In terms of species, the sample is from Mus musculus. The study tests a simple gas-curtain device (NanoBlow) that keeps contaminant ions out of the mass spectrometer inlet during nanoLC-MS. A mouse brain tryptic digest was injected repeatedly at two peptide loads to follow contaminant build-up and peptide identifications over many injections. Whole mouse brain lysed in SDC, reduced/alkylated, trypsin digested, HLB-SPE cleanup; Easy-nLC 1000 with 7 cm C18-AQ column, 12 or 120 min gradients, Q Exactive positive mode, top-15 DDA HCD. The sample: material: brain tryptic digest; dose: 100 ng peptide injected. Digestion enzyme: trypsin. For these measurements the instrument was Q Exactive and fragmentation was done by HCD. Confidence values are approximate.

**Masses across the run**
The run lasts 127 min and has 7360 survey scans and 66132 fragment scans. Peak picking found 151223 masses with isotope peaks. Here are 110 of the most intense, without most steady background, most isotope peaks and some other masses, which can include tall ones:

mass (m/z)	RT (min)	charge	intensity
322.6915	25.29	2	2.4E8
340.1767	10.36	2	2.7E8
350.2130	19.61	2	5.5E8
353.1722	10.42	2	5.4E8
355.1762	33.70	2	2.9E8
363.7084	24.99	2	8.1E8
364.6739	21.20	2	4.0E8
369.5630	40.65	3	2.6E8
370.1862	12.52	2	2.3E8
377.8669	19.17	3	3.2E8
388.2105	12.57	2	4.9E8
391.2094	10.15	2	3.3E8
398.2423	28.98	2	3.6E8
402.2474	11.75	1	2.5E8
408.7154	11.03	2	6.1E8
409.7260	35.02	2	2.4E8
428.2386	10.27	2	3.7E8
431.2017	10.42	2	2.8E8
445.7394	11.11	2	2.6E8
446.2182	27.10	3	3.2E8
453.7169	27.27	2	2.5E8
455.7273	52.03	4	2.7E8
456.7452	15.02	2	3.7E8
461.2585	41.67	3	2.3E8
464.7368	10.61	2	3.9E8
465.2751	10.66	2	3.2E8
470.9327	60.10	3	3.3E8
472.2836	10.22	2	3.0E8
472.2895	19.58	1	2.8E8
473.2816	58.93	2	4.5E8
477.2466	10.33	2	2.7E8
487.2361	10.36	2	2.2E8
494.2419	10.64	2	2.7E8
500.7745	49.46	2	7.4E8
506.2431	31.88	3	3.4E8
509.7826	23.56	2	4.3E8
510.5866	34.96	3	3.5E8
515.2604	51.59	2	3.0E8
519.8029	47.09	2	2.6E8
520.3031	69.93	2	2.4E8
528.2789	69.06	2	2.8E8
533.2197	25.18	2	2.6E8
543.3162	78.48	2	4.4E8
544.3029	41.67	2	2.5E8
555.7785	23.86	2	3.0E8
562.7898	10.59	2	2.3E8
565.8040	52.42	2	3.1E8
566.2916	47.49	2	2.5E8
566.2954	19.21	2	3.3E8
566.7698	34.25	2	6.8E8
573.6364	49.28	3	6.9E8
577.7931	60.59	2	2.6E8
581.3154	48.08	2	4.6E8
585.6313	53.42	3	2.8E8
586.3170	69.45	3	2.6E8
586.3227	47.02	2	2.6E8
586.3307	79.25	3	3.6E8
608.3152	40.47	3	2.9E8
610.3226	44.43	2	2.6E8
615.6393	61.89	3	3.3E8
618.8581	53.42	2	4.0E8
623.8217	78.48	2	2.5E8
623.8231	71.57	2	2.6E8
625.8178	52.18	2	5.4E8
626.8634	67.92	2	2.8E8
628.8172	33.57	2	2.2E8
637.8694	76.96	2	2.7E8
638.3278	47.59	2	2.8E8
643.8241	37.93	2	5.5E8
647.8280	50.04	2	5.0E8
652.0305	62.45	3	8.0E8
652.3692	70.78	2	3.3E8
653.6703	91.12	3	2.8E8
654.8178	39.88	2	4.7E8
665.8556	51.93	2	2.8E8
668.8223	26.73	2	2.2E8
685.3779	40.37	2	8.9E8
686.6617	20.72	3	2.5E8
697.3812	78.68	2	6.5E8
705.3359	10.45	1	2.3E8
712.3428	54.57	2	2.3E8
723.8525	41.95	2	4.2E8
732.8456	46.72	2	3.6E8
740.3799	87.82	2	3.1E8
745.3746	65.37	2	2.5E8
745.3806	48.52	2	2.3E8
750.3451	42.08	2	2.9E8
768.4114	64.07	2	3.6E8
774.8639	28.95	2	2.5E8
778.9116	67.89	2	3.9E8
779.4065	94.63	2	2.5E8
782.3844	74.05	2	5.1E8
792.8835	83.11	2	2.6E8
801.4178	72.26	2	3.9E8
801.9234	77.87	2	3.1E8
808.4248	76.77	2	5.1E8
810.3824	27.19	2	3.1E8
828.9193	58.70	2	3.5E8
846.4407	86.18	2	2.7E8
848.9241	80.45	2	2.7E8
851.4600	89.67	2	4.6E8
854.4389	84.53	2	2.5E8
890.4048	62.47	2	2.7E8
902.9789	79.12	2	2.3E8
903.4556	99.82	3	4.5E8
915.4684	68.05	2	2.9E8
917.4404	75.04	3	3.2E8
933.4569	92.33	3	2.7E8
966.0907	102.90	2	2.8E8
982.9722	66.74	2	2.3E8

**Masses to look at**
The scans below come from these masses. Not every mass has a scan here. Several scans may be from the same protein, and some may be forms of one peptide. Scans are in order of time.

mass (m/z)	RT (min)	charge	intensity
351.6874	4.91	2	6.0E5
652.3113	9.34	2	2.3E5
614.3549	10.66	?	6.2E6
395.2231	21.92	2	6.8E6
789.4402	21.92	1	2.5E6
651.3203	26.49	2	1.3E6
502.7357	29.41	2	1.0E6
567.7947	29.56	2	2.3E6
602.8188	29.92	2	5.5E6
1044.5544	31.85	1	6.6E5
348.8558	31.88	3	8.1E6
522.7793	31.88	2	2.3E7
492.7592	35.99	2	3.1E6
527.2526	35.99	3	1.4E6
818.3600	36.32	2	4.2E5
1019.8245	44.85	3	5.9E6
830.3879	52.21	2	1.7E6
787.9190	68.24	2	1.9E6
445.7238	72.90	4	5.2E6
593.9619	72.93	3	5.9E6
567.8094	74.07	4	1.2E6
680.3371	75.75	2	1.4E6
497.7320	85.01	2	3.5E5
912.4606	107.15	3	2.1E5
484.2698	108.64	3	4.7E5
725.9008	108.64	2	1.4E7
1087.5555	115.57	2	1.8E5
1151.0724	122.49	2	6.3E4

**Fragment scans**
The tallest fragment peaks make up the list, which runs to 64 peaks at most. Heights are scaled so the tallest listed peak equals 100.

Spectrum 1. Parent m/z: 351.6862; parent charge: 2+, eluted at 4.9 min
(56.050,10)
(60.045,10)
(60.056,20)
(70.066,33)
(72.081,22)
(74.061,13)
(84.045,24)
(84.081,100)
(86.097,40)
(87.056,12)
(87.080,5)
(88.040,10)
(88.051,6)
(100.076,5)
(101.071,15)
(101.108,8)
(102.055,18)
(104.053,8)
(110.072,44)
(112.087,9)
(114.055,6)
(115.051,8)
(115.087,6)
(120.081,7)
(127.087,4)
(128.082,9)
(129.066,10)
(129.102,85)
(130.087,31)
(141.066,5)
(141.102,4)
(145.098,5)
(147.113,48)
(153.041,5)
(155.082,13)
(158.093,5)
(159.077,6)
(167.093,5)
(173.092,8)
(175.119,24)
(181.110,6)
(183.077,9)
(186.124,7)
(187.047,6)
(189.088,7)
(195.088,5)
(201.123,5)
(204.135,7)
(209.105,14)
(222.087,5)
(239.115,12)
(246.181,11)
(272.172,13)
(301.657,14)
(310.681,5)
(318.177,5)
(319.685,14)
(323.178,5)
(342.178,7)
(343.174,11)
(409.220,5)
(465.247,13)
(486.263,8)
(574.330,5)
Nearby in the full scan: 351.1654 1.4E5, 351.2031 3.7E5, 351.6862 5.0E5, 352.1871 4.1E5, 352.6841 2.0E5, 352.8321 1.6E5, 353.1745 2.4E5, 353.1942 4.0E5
ID: GGMRPGK (90%)
Source protein: Galectin-related protein (Lgalsl, Q8VED9) (or a close relative)
Marked peaks:
70.066: Imm-P
84.081: Imm-K-NH3
87.056: a2
101.108: Imm-K
104.053: Imm-M
112.087: Imm-R-NH3
115.051: b2
129.102: y1-H2O
130.087: y1-NH3
147.113: y1
186.124: y2-H2O
204.135: y2
323.178: y6++
343.174: prec-NH3++

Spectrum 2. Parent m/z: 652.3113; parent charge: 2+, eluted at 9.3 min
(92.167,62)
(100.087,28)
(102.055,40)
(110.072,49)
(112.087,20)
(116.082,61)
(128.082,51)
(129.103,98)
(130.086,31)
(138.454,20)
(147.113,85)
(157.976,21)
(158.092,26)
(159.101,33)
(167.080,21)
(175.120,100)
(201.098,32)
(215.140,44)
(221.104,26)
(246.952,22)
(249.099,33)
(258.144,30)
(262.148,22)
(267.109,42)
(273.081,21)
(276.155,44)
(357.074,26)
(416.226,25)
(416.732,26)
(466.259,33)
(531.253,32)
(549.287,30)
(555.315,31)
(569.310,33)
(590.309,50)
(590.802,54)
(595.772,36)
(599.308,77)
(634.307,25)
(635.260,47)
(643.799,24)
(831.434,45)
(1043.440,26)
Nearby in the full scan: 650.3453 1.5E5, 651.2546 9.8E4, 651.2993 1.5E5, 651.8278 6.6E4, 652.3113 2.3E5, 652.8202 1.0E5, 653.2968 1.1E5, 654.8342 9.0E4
ID: not identified

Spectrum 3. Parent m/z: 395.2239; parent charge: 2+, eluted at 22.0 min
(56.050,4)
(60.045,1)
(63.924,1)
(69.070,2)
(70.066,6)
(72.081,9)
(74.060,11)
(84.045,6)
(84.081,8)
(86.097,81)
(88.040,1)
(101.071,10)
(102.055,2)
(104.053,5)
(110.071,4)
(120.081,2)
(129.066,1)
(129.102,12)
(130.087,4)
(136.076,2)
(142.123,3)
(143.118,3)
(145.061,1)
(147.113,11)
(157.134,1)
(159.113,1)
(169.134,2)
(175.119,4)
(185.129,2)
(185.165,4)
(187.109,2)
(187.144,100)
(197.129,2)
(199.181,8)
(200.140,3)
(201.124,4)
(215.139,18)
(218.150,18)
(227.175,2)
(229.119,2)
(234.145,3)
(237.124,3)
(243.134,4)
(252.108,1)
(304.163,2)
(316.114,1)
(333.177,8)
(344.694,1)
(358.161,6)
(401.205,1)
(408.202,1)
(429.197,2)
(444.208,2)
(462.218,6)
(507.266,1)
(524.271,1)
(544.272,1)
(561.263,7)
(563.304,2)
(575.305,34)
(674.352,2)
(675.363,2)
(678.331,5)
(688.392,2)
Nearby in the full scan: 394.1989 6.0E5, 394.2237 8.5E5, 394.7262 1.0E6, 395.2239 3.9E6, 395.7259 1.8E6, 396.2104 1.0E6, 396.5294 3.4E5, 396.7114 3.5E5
ID: TIIEDAK (99%)
Source protein: MICOS complex subunit Mic60 (Immt, Q8CAQ8)
Marked peaks:
74.060: a1
84.045: Imm-E-H2O
84.081: Imm-K-NH3
86.097: Imm-L/I
88.040: Imm-D
102.055: Imm-E
129.102: y1-H2O
130.087: y1-NH3
147.113: y1
187.144: a2
197.129: b2-H2O
199.181: internal II-CO
200.140: y2-H2O
201.124: y2-NH3
215.139: b2
218.150: y2
227.175: internal II
243.134: internal IE
316.114: internal EDA
333.177: y3
344.694: y6++
358.161: internal IED
429.197: internal IEDA
444.208: y4-H2O
462.218: y4
575.305: y5
688.392: y6

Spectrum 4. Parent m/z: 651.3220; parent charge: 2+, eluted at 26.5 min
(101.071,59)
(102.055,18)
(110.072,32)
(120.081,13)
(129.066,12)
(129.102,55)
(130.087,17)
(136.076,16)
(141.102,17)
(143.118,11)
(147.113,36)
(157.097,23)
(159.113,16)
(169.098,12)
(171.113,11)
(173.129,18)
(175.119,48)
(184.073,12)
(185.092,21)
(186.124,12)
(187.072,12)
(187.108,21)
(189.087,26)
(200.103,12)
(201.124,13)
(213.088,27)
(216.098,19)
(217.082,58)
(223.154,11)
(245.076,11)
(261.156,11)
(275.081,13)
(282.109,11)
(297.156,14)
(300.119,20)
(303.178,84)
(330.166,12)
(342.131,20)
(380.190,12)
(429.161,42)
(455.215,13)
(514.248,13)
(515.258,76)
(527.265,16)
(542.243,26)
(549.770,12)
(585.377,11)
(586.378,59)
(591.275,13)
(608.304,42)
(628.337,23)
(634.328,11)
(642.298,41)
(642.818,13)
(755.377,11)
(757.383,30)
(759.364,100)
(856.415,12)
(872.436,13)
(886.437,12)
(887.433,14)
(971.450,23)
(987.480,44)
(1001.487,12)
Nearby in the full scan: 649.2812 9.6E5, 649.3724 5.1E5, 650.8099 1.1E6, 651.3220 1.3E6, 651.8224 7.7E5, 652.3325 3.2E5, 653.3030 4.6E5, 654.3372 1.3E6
ID: VSQTEEIPDQR (99%)
Source protein: Calmodulin-regulated spectrin-associated protein 1 (Camsap1, A2AHC3)
Marked peaks:
101.071: Imm-Q
102.055: Imm-E
159.113: a2
169.098: b2-H2O
175.119: y1
187.108: b2
297.156: b3-H2O
303.178: y2
455.215: internal EIPD
515.258: y4
628.337: y5
757.383: y6
886.437: y7
987.480: y8
Probable co-eluting peptide: SELDTIDSQHR (2+), giving b2 217.082, b3 330.166, y4 527.265, y5 642.298, y6 755.377, y8 971.450

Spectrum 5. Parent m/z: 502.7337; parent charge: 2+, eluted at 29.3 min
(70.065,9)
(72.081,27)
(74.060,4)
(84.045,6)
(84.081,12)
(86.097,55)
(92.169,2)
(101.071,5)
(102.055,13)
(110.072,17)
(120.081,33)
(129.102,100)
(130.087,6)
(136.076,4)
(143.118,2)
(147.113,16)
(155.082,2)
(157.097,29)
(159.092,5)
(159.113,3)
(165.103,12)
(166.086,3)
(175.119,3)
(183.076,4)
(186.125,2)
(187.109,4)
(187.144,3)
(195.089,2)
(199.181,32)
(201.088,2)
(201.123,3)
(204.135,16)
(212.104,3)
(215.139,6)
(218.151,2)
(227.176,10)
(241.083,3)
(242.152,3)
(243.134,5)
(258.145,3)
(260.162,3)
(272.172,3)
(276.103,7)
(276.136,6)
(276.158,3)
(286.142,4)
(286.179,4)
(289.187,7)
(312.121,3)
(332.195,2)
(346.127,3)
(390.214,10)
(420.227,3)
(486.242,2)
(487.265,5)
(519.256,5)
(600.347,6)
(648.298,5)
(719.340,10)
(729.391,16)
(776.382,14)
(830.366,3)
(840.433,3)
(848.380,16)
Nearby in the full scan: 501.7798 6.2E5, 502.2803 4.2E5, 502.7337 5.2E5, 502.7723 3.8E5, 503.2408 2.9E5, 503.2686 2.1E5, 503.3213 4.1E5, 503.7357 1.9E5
ID: GVEAEEWGK (90%)
Source protein: Dynamin-1-like protein (Dnm1l, Q8K1M6)
Marked peaks:
72.081: Imm-V
84.045: Imm-E-H2O
84.081: Imm-K-NH3
102.055: Imm-E
129.102: a2
130.087: y1-NH3
147.113: y1
157.097: b2
159.092: Imm-W
183.076: internal EA-H2O
186.125: y2-H2O
187.109: y2-NH3
201.088: internal EA
204.135: y2
258.145: a3
286.142: b3
390.214: y3
519.256: y4
648.298: y5
719.340: y6
830.366: y7-H2O
848.380: y7

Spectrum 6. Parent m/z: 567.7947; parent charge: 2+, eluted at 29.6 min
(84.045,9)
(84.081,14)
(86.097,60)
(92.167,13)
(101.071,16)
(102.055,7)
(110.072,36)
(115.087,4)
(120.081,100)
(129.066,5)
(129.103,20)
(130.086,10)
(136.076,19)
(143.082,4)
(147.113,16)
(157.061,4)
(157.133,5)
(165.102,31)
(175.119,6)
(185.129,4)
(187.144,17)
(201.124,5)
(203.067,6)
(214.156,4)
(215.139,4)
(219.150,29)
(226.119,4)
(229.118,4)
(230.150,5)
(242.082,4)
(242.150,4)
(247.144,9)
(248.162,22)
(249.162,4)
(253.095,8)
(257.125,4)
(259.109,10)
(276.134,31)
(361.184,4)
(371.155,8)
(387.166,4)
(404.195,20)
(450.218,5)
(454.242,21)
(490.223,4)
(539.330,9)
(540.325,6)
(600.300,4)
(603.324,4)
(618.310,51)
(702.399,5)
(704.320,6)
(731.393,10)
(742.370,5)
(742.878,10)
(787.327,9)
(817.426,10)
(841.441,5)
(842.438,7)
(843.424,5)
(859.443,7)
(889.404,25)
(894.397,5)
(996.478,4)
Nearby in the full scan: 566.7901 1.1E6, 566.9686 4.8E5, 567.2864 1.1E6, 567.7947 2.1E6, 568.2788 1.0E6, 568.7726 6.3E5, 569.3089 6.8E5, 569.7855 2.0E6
ID: FQQIPASDTK (99%)
Source protein: Regulator of G-protein signaling 14 (Rgs14, P97492)
Marked peaks:
84.045: Imm-Q-NH3
84.081: Imm-K-NH3
86.097: Imm-L/I
101.071: Imm-Q
120.081: Imm-F
129.103: y1-H2O
130.086: y1-NH3
147.113: y1
203.067: internal SD
214.156: internal QI-CO
230.150: y2-H2O
242.150: internal QI
248.162: y2
257.125: internal QQ
259.109: b2-NH3
276.134: b2
371.155: internal PASD
387.166: b3-NH3
404.195: b3
450.218: y4
600.300: y6-H2O
618.310: y6
731.393: y7
841.441: y8-H2O
842.438: y8-NH3
859.443: y8

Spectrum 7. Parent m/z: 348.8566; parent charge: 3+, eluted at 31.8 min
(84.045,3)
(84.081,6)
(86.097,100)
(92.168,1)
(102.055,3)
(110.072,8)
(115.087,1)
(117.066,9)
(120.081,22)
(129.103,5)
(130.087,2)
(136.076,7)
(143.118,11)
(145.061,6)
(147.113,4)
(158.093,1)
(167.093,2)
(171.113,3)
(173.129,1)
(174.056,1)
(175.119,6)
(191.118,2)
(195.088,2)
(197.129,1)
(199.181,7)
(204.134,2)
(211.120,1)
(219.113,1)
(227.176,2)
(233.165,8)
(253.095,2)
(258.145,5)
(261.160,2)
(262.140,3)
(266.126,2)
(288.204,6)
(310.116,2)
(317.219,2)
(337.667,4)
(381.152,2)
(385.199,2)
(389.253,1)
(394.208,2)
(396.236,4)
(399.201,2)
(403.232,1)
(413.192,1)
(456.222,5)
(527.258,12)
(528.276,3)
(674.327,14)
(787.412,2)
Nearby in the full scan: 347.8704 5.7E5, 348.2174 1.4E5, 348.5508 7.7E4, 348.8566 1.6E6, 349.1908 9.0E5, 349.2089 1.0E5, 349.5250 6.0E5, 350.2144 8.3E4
ID: SGIIFAGHDK (99%)
Source protein: Limbic system-associated membrane protein (Lsamp, Q8BLK3)
Marked peaks:
84.081: Imm-K-NH3
86.097: Imm-L/I
110.072: Imm-H
117.066: a2
120.081: Imm-F
129.103: y1-H2O
130.087: y1-NH3
143.118: internal GI-CO
145.061: b2
147.113: y1
167.093: internal GH-CO
171.113: internal GI
191.118: internal FA-CO
195.088: internal GH
199.181: internal II-CO
219.113: internal FA
227.176: internal II
233.165: internal IF-CO
253.095: internal HD
258.145: b3
261.160: internal IF
262.140: y2
266.126: internal AGH
310.116: internal GHD
337.667: y6++
381.152: internal AGHD
394.208: y7++
399.201: y3
413.192: internal FAGH
456.222: y4
527.258: y5
674.327: y6
787.412: y7

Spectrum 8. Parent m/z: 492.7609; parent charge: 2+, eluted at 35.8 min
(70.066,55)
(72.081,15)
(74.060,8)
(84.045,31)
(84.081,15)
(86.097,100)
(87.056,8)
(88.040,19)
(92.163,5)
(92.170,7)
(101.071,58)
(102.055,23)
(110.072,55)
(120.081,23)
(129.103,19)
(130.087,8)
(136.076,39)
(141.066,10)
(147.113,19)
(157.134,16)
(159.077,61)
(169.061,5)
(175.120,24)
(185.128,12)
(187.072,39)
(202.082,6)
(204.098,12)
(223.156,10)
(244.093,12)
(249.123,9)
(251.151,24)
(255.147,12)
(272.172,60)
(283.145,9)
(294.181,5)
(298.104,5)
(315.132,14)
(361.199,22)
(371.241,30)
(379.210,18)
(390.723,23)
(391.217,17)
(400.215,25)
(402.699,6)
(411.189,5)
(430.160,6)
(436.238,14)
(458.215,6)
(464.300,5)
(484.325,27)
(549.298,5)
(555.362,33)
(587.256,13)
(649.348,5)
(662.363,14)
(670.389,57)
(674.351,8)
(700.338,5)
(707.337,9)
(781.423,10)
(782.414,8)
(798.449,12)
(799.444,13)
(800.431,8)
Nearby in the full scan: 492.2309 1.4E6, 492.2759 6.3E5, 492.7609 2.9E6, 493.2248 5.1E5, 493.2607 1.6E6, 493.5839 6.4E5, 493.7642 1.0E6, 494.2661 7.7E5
ID: DAQDALVPR (99%)
Source protein: Transcription elongation factor A protein-like 5 (Tceal5, Q8CCT4) (or a close relative)
Marked peaks:
70.066: Imm-P
72.081: Imm-V
84.045: Imm-Q-NH3
86.097: Imm-L/I
88.040: a1
101.071: Imm-Q
157.134: internal AL-CO
159.077: a2
169.061: b2-H2O
175.120: y1
185.128: internal AL
187.072: b2
244.093: internal QD
255.147: y2-NH3
272.172: y2
298.104: b3-NH3
315.132: b3
371.241: y3
390.723: y7-H2O++
391.217: y7-NH3++
430.160: b4
484.325: y4
555.362: y5
670.389: y6
781.423: y7-NH3
798.449: y7

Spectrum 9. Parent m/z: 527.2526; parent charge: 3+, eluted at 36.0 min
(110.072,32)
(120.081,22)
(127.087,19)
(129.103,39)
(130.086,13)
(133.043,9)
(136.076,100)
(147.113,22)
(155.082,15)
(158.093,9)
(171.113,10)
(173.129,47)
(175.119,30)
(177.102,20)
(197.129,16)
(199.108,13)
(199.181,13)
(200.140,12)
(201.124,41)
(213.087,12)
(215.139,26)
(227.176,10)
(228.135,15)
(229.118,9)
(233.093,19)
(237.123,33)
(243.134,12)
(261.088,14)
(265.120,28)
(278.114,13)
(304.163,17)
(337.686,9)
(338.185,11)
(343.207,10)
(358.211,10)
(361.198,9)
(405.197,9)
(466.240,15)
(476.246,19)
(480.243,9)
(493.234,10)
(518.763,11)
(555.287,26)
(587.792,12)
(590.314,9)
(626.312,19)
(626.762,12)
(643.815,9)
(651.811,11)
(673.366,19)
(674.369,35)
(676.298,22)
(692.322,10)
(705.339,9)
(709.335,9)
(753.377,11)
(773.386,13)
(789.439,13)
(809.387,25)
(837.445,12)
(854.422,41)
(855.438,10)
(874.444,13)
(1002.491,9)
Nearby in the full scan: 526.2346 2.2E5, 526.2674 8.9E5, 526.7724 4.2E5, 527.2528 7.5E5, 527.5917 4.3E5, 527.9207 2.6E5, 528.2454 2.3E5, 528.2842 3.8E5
ID: YNQATQTFHQWR (99%)
Source protein: Protein enabled homolog (Enah, Q03173)
Marked peaks:
110.072: Imm-H
120.081: Imm-F
136.076: Imm-Y
158.093: y1-NH3
175.119: y1
261.088: b2-NH3
278.114: b2
361.198: y2
493.234: y7-NH3++
587.792: y9++
626.312: y4
773.386: y5
1002.491: y7

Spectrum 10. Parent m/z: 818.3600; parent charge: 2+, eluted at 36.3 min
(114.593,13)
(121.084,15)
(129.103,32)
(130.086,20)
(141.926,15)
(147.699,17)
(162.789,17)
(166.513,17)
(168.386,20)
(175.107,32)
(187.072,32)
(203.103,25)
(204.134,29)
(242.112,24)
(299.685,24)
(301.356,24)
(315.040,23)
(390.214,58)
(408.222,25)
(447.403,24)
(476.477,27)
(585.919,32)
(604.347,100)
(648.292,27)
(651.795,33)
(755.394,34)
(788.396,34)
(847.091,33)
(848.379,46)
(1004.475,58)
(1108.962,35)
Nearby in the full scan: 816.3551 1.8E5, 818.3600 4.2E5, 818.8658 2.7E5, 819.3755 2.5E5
Compared with scan 5, the neutral mass is about 631.25 Da heavier. Shared peaks include that scan's y2, y3, y5 and y7.
ID: TTGEENGVEAEEWGK (90%)
Source protein: Dynamin-1-like protein (Dnm1l, Q8K1M6)
Marked peaks:
129.103: y1-H2O
130.086: y1-NH3
175.107: a2
203.103: b2
204.134: y2
242.112: b3-H2O
390.214: y3
648.292: y5
848.379: y7
1004.475: y9

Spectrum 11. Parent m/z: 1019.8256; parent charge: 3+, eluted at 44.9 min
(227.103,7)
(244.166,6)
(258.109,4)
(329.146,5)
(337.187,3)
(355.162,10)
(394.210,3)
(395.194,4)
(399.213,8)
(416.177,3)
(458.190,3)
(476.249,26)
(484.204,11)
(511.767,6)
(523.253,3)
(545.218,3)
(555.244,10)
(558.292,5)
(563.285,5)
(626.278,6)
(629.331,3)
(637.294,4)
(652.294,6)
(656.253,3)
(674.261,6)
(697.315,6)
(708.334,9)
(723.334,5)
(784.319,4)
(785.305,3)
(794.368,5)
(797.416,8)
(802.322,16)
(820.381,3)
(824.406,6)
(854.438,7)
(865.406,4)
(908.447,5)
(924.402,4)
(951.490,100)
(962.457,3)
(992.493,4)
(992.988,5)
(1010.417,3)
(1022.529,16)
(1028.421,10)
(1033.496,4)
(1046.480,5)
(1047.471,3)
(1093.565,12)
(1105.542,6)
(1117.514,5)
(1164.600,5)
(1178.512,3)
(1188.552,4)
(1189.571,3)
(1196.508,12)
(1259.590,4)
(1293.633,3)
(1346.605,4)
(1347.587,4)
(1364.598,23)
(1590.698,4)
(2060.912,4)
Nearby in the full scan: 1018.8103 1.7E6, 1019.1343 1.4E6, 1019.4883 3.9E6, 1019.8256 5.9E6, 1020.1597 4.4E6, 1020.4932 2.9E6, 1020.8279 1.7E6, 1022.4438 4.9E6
ID: NPSRSTDRDWETASAASSLASVAEYTGPK selected as M+3 (35%)
Source protein: Calmodulin-regulated spectrin-associated protein 1 (Camsap1, A2AHC3), if the peptide is right
Marked peaks:
244.166: y2
476.249: y9++
511.767: y10++
723.334: b12++
951.490: y9
1022.529: y10

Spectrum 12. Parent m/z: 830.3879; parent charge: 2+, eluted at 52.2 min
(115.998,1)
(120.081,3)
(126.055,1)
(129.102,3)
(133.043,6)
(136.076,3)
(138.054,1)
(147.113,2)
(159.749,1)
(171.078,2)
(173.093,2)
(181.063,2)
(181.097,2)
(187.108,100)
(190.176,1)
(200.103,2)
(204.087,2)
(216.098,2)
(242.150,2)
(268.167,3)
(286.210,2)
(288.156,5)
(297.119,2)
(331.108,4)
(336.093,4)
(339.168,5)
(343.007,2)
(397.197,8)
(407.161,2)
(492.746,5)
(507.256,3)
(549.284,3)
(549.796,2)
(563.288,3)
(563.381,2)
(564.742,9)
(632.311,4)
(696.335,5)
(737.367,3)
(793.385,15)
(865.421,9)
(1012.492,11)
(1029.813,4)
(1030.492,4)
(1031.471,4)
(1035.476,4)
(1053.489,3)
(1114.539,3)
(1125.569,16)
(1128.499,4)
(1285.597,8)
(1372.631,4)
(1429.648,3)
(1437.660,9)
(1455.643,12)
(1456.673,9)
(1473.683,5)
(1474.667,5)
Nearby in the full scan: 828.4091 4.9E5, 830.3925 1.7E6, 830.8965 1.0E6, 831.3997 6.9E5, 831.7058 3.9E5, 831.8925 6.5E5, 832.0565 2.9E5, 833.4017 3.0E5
ID: ATLQEGHQFLC[Carbamidomethyl]STPA (90%)
Source protein: Bis(5'-nucleosyl)-tetraphosphatase [asymmetrical] (Nudt2, P56380)
Marked peaks:
120.081: Imm-F
133.043: Imm-C(cam)
173.093: b2
187.108: y2
242.150: internal LQ
268.167: b3-H2O
288.156: y3
563.288: b10++
737.367: b7
865.421: b8
1012.492: b9
1125.569: b10
1285.597: b11
1372.631: b12
1473.683: b13

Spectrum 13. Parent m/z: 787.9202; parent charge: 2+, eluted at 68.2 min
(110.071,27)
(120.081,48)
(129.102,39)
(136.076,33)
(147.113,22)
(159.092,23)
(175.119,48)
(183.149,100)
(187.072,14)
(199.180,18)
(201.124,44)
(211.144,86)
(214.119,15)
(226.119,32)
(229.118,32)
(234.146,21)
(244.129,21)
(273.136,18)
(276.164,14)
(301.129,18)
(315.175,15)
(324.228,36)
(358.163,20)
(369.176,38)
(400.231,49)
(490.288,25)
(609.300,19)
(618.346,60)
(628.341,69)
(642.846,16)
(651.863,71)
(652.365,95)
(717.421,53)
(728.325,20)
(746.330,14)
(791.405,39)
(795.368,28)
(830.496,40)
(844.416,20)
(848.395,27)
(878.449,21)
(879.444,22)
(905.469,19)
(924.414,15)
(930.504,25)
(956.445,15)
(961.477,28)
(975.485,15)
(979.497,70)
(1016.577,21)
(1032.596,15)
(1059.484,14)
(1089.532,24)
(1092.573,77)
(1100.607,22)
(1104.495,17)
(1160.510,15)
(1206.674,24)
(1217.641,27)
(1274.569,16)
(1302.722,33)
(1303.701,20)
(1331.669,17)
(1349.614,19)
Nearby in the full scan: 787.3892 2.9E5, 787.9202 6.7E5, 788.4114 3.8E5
ID: GSVNSNWIVGATLEK (99%)
Source protein: Mitochondrial import receptor subunit TOM40 homolog (Tomm40, Q9QYA2)
Marked peaks:
129.102: y1-H2O
147.113: y1
159.092: Imm-W
226.119: b3-H2O
244.129: b3
490.288: y4
618.346: y6
717.421: y7
830.496: y8
1016.577: y9
1217.641: y11
Probable co-eluting peptide: AMGNLQIDFADPQR (2+), giving y1 175.119, y3 400.231, y7 848.395, y8 961.477, y9 1089.532

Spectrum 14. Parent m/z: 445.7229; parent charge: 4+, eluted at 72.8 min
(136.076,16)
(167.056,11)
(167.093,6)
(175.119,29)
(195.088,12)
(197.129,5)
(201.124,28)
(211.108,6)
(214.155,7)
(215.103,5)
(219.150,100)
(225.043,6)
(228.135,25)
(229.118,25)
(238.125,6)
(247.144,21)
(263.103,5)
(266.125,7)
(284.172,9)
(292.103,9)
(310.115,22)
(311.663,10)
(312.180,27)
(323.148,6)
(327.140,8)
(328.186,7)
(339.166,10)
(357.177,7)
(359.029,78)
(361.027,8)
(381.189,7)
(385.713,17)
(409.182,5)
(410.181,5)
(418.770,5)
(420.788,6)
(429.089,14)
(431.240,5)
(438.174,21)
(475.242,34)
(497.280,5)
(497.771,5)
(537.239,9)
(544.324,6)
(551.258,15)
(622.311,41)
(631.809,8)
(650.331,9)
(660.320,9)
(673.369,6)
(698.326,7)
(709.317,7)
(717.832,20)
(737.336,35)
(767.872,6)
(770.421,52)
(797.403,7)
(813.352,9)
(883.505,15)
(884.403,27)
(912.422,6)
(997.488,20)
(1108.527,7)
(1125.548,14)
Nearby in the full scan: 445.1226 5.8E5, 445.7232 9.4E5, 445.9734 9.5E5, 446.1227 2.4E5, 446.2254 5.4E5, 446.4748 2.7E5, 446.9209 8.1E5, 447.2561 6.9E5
ID: VFVDGHQLFDFYHR (99%)
Source protein: Galectin-related protein (Lgalsl, Q8VED9)
Marked peaks:
136.076: Imm-Y
167.093: internal GH-CO
175.119: y1
195.088: internal GH
215.103: internal VD
219.150: a2
238.125: y3++
247.144: b2
263.103: internal FD
266.125: internal HQ
310.115: internal DGH
311.663: y4++
312.180: y2
323.148: internal GHQ
409.182: internal VDGH
438.174: internal DGHQ
475.242: y3
622.311: y4
631.809: y9++
660.320: y10++
709.317: y11-NH3++
717.832: y11++
737.336: y5
884.403: y6
997.488: y7
1108.527: y8-NH3
1125.548: y8

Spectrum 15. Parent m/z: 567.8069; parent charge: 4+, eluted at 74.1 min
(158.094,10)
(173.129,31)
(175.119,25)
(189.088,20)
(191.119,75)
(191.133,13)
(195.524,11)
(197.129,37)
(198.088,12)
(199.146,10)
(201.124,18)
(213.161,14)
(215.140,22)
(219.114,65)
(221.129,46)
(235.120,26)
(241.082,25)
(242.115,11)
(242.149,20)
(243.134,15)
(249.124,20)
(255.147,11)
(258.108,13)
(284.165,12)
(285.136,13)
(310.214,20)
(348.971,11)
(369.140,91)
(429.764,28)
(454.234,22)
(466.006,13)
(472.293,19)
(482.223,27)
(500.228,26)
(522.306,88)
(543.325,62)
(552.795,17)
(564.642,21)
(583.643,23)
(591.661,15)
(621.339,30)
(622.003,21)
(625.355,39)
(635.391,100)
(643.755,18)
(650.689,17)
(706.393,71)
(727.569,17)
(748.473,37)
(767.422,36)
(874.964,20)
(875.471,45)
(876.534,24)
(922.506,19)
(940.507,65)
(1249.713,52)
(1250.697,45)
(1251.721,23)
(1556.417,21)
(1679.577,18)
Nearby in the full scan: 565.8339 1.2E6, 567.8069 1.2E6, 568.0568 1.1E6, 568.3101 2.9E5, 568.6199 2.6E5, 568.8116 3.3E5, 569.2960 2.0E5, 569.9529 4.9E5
ID: FATSLGSAFHPVLPHYATVPR (99%)
Source protein: Protein enabled homolog (Enah, Q03173)
Marked peaks:
158.094: y1-NH3
175.119: y1
191.119: a2
219.114: b2
255.147: y2-NH3
310.214: internal PVL
472.293: y4
543.325: y5
564.642: y15+++
583.643: y16+++
621.339: y17+++
625.355: y11++
706.393: y6
767.422: y13++
874.964: y16++
922.506: y8-H2O
940.507: y8
1249.713: y11

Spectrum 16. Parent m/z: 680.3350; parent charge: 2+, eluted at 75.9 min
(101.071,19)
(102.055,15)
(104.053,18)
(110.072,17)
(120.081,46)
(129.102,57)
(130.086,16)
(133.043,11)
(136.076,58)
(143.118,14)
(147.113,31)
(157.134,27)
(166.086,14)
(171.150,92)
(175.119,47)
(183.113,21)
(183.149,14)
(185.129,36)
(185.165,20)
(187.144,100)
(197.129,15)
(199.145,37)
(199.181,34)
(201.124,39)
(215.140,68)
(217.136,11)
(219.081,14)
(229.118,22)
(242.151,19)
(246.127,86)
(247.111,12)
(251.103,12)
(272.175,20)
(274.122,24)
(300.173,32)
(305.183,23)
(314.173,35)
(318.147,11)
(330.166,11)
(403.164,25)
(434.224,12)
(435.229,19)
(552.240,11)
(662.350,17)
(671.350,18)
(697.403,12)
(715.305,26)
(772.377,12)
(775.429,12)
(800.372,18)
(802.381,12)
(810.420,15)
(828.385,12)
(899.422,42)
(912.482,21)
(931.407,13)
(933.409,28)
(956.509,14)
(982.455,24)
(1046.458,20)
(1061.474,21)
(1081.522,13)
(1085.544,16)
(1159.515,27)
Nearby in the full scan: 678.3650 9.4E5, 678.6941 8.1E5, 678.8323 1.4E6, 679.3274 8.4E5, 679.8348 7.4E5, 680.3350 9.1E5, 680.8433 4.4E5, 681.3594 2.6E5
ID: TLVM[Oxidation]AIYDFDR (99%)
Source protein: Synaptotagmin-2 (Syt2, P46097)
Marked peaks:
104.053: Imm-M
120.081: Imm-F
136.076: Imm-Y
175.119: y1
187.144: a2
197.129: b2-H2O
215.140: b2
318.147: internal VM[Oxidation]A
552.240: y4
715.305: y5
828.385: y6
899.422: y7
982.455: y8-CH4SO
1046.458: y8
1081.522: y9-CH4SO

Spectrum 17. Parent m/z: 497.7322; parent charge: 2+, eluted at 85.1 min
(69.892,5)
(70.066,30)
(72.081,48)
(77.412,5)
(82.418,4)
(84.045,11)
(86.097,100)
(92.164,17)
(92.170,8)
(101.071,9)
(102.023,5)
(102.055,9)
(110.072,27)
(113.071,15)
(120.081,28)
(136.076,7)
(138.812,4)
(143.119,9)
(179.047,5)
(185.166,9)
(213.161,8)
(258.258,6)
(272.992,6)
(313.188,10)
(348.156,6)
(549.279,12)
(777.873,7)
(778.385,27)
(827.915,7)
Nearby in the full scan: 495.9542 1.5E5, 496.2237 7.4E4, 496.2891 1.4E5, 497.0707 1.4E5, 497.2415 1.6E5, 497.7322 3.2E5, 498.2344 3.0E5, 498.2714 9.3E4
ID: none found

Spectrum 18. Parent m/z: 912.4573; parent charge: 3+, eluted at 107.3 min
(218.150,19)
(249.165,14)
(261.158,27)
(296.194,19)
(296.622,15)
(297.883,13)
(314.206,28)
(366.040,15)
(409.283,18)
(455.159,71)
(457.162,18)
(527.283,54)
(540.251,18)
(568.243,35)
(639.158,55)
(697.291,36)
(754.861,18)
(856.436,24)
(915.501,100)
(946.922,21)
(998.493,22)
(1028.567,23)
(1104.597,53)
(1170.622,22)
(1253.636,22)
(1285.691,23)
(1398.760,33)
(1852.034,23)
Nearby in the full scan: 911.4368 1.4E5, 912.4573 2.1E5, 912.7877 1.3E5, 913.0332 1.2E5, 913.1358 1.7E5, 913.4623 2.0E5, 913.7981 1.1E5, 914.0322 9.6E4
ID: [Gln->pyro-Glu]-QPMDLENPVSSVASQTLVLDTPPDAK (60%)
Source protein: Regulator of G-protein signaling 14 (Rgs14, P97492), if the peptide is right
Marked peaks:
218.150: y2
296.194: internal TLV-H2O
314.206: internal TLV
455.159: b4
527.283: y5
540.251: a5
568.243: b5
697.291: b6
856.436: y8

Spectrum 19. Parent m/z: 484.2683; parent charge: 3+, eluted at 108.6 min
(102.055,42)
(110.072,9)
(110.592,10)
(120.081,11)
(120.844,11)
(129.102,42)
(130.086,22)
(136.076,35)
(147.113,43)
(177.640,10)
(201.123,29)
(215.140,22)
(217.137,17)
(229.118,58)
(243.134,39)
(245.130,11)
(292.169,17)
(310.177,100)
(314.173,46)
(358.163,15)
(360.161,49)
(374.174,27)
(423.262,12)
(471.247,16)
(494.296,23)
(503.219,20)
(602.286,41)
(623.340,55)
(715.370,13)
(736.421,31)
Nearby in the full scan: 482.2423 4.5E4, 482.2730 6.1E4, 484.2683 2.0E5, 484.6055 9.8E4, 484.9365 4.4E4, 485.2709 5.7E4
ID: VEMLEIIEAIYK (99%)
Source protein: Visinin-like protein 1 (Vsnl1, P62761)
Marked peaks:
102.055: Imm-E
129.102: y1-H2O
130.086: y1-NH3
136.076: Imm-Y
147.113: y1
201.123: a2
215.140: internal LE-CO
217.137: internal ML-CO
229.118: b2
243.134: internal LE
245.130: internal ML
310.177: y2
314.173: internal IEA
360.161: b3
374.174: internal EML
423.262: y3
494.296: y4
503.219: internal EMLE
602.286: b5
623.340: y5
715.370: b6
736.421: y6

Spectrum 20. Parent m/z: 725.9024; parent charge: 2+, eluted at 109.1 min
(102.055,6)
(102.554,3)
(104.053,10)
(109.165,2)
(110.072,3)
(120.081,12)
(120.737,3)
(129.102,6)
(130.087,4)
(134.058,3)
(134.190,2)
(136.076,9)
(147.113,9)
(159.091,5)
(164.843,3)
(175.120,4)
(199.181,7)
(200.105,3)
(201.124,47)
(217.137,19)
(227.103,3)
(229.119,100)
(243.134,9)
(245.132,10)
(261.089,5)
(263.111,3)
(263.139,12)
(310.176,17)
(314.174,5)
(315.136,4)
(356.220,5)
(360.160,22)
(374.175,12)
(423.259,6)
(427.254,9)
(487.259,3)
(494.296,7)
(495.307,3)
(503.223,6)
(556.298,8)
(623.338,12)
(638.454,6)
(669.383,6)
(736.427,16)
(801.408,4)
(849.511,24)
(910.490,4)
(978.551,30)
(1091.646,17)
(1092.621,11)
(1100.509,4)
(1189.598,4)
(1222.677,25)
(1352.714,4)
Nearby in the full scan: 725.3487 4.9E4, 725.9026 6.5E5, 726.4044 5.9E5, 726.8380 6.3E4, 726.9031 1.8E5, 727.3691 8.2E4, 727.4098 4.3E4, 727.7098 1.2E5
The same neutral mass as scan 19, in a different charge state. Recurring here: scan 19's b2, b3, y1, y2, y3, y4, y5 and y6.
ID: VEMLEIIEAIYK (99%)
Source protein: Visinin-like protein 1 (Vsnl1, P62761)
Marked peaks:
102.055: Imm-E
104.053: Imm-M
129.102: y1-H2O
130.087: y1-NH3
136.076: Imm-Y
147.113: y1
201.124: a2
217.137: internal ML-CO
229.119: b2
243.134: internal LE
245.132: internal ML
261.089: internal EM
310.176: y2
314.174: internal IEA
356.220: internal LEI
360.160: b3
374.175: internal EML
423.259: y3
427.254: internal IIEA
487.259: internal MLEI
494.296: y4
623.338: y5
736.427: y6
849.511: y7
978.551: y8
1091.646: y9
1222.677: y10

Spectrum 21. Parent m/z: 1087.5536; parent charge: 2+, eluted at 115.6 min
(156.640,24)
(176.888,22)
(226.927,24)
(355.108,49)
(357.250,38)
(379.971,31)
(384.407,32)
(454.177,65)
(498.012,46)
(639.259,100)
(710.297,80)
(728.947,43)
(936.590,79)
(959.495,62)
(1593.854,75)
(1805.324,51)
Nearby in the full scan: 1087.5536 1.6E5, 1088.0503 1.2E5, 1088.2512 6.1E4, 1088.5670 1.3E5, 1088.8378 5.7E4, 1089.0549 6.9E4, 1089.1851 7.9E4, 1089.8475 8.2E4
ID: C[Carbamidomethyl]N[Ammonia-loss]PVQGAMYSFPQIQLPLK (35%)
Source protein: Alanine aminotransferase 1 (Gpt, Q8QZR5), if the peptide is right
Marked peaks:
355.108: b3
357.250: y3
454.177: b4
639.259: b6
710.297: b7
936.590: y8

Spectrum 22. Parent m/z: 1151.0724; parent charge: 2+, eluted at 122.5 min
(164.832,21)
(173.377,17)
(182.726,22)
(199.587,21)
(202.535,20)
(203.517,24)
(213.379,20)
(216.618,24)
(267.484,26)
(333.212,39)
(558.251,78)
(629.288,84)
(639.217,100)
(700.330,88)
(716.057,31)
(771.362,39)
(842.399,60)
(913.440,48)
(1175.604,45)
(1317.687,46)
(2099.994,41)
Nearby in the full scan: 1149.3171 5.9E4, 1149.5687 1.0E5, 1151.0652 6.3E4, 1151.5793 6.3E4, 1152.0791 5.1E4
ID: [Acetyl]-GSSAAAAAAAAAAAAAADSAQWLSVK (90%)
Source protein: HECT domain E3 ubiquitin protein ligase 4 (Hectd4, E9Q2E4)
Marked peaks:
333.212: y3
558.251: b7
629.288: b8
700.330: b9
771.362: b10
842.399: b11
913.440: b12
1175.604: y11
1317.687: y13

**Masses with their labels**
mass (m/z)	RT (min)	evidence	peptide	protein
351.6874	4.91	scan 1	GGMRPGK	Lgalsl (or a close relative)
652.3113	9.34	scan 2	unknown	-
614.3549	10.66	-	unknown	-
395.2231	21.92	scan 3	TIIEDAK	Immt
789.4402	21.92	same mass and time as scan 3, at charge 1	TIIEDAK	Immt
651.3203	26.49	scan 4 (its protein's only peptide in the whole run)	VSQTEEIPDQR	Camsap1 (rests on one peptide)
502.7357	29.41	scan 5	GVEAEEWGK	Dnm1l
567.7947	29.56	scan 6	FQQIPASDTK	Rgs14
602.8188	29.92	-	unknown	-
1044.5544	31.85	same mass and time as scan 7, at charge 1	SGIIFAGHDK	Lsamp
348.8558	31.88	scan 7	SGIIFAGHDK	Lsamp
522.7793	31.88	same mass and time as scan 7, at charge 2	SGIIFAGHDK	Lsamp
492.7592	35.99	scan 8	DAQDALVPR	Tceal5 (or a close relative)
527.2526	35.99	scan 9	YNQATQTFHQWR	Enah
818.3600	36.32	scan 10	TTGEENGVEAEEWGK	Dnm1l
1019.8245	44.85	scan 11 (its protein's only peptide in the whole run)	NPSRSTDRDWETASAASSLASVAEYTGPK selected as M+3 (only a guess)	Camsap1, if the peptide is right (rests on one peptide)
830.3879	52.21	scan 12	ATLQEGHQFLC[Carbamidomethyl]STPA	Nudt2
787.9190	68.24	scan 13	GSVNSNWIVGATLEK	Tomm40
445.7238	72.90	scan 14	VFVDGHQLFDFYHR	Lgalsl
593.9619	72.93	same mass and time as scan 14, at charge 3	VFVDGHQLFDFYHR	Lgalsl
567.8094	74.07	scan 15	FATSLGSAFHPVLPHYATVPR	Enah
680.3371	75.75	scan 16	TLVM[Oxidation]AIYDFDR	Syt2
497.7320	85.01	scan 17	unknown	-
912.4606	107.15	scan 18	[Gln->pyro-Glu]-QPMDLENPVSSVASQTLVLDTPPDAK (uncertain)	Rgs14, if the peptide is right
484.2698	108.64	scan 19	VEMLEIIEAIYK	Vsnl1
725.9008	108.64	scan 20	VEMLEIIEAIYK	Vsnl1
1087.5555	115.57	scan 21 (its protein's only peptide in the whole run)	C[Carbamidomethyl]N[Ammonia-loss]PVQGAMYSFPQIQLPLK (only a guess)	Gpt, if the peptide is right (rests on one peptide)
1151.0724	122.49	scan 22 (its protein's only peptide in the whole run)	[Acetyl]-GSSAAAAAAAAAAAAAADSAQWLSVK	Hectd4 (rests on one peptide)

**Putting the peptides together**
- Scans 1 and 14: 2 peptides of Galectin-related protein (Lgalsl, Q8VED9). These scans cover residues 46-52 and 137-150 of its 172 residues. 1 of the peptides could also come from a close relative.
- Scans 5 and 10: 2 peptides of Dynamin-1-like protein (Dnm1l, Q8K1M6). These scans cover residues 78-92 of its 736 residues.
- Scans 9 and 15: 2 peptides of Protein enabled homolog (Enah, Q03173). These scans cover residues 70-81 and 325-345 of its 802 residues.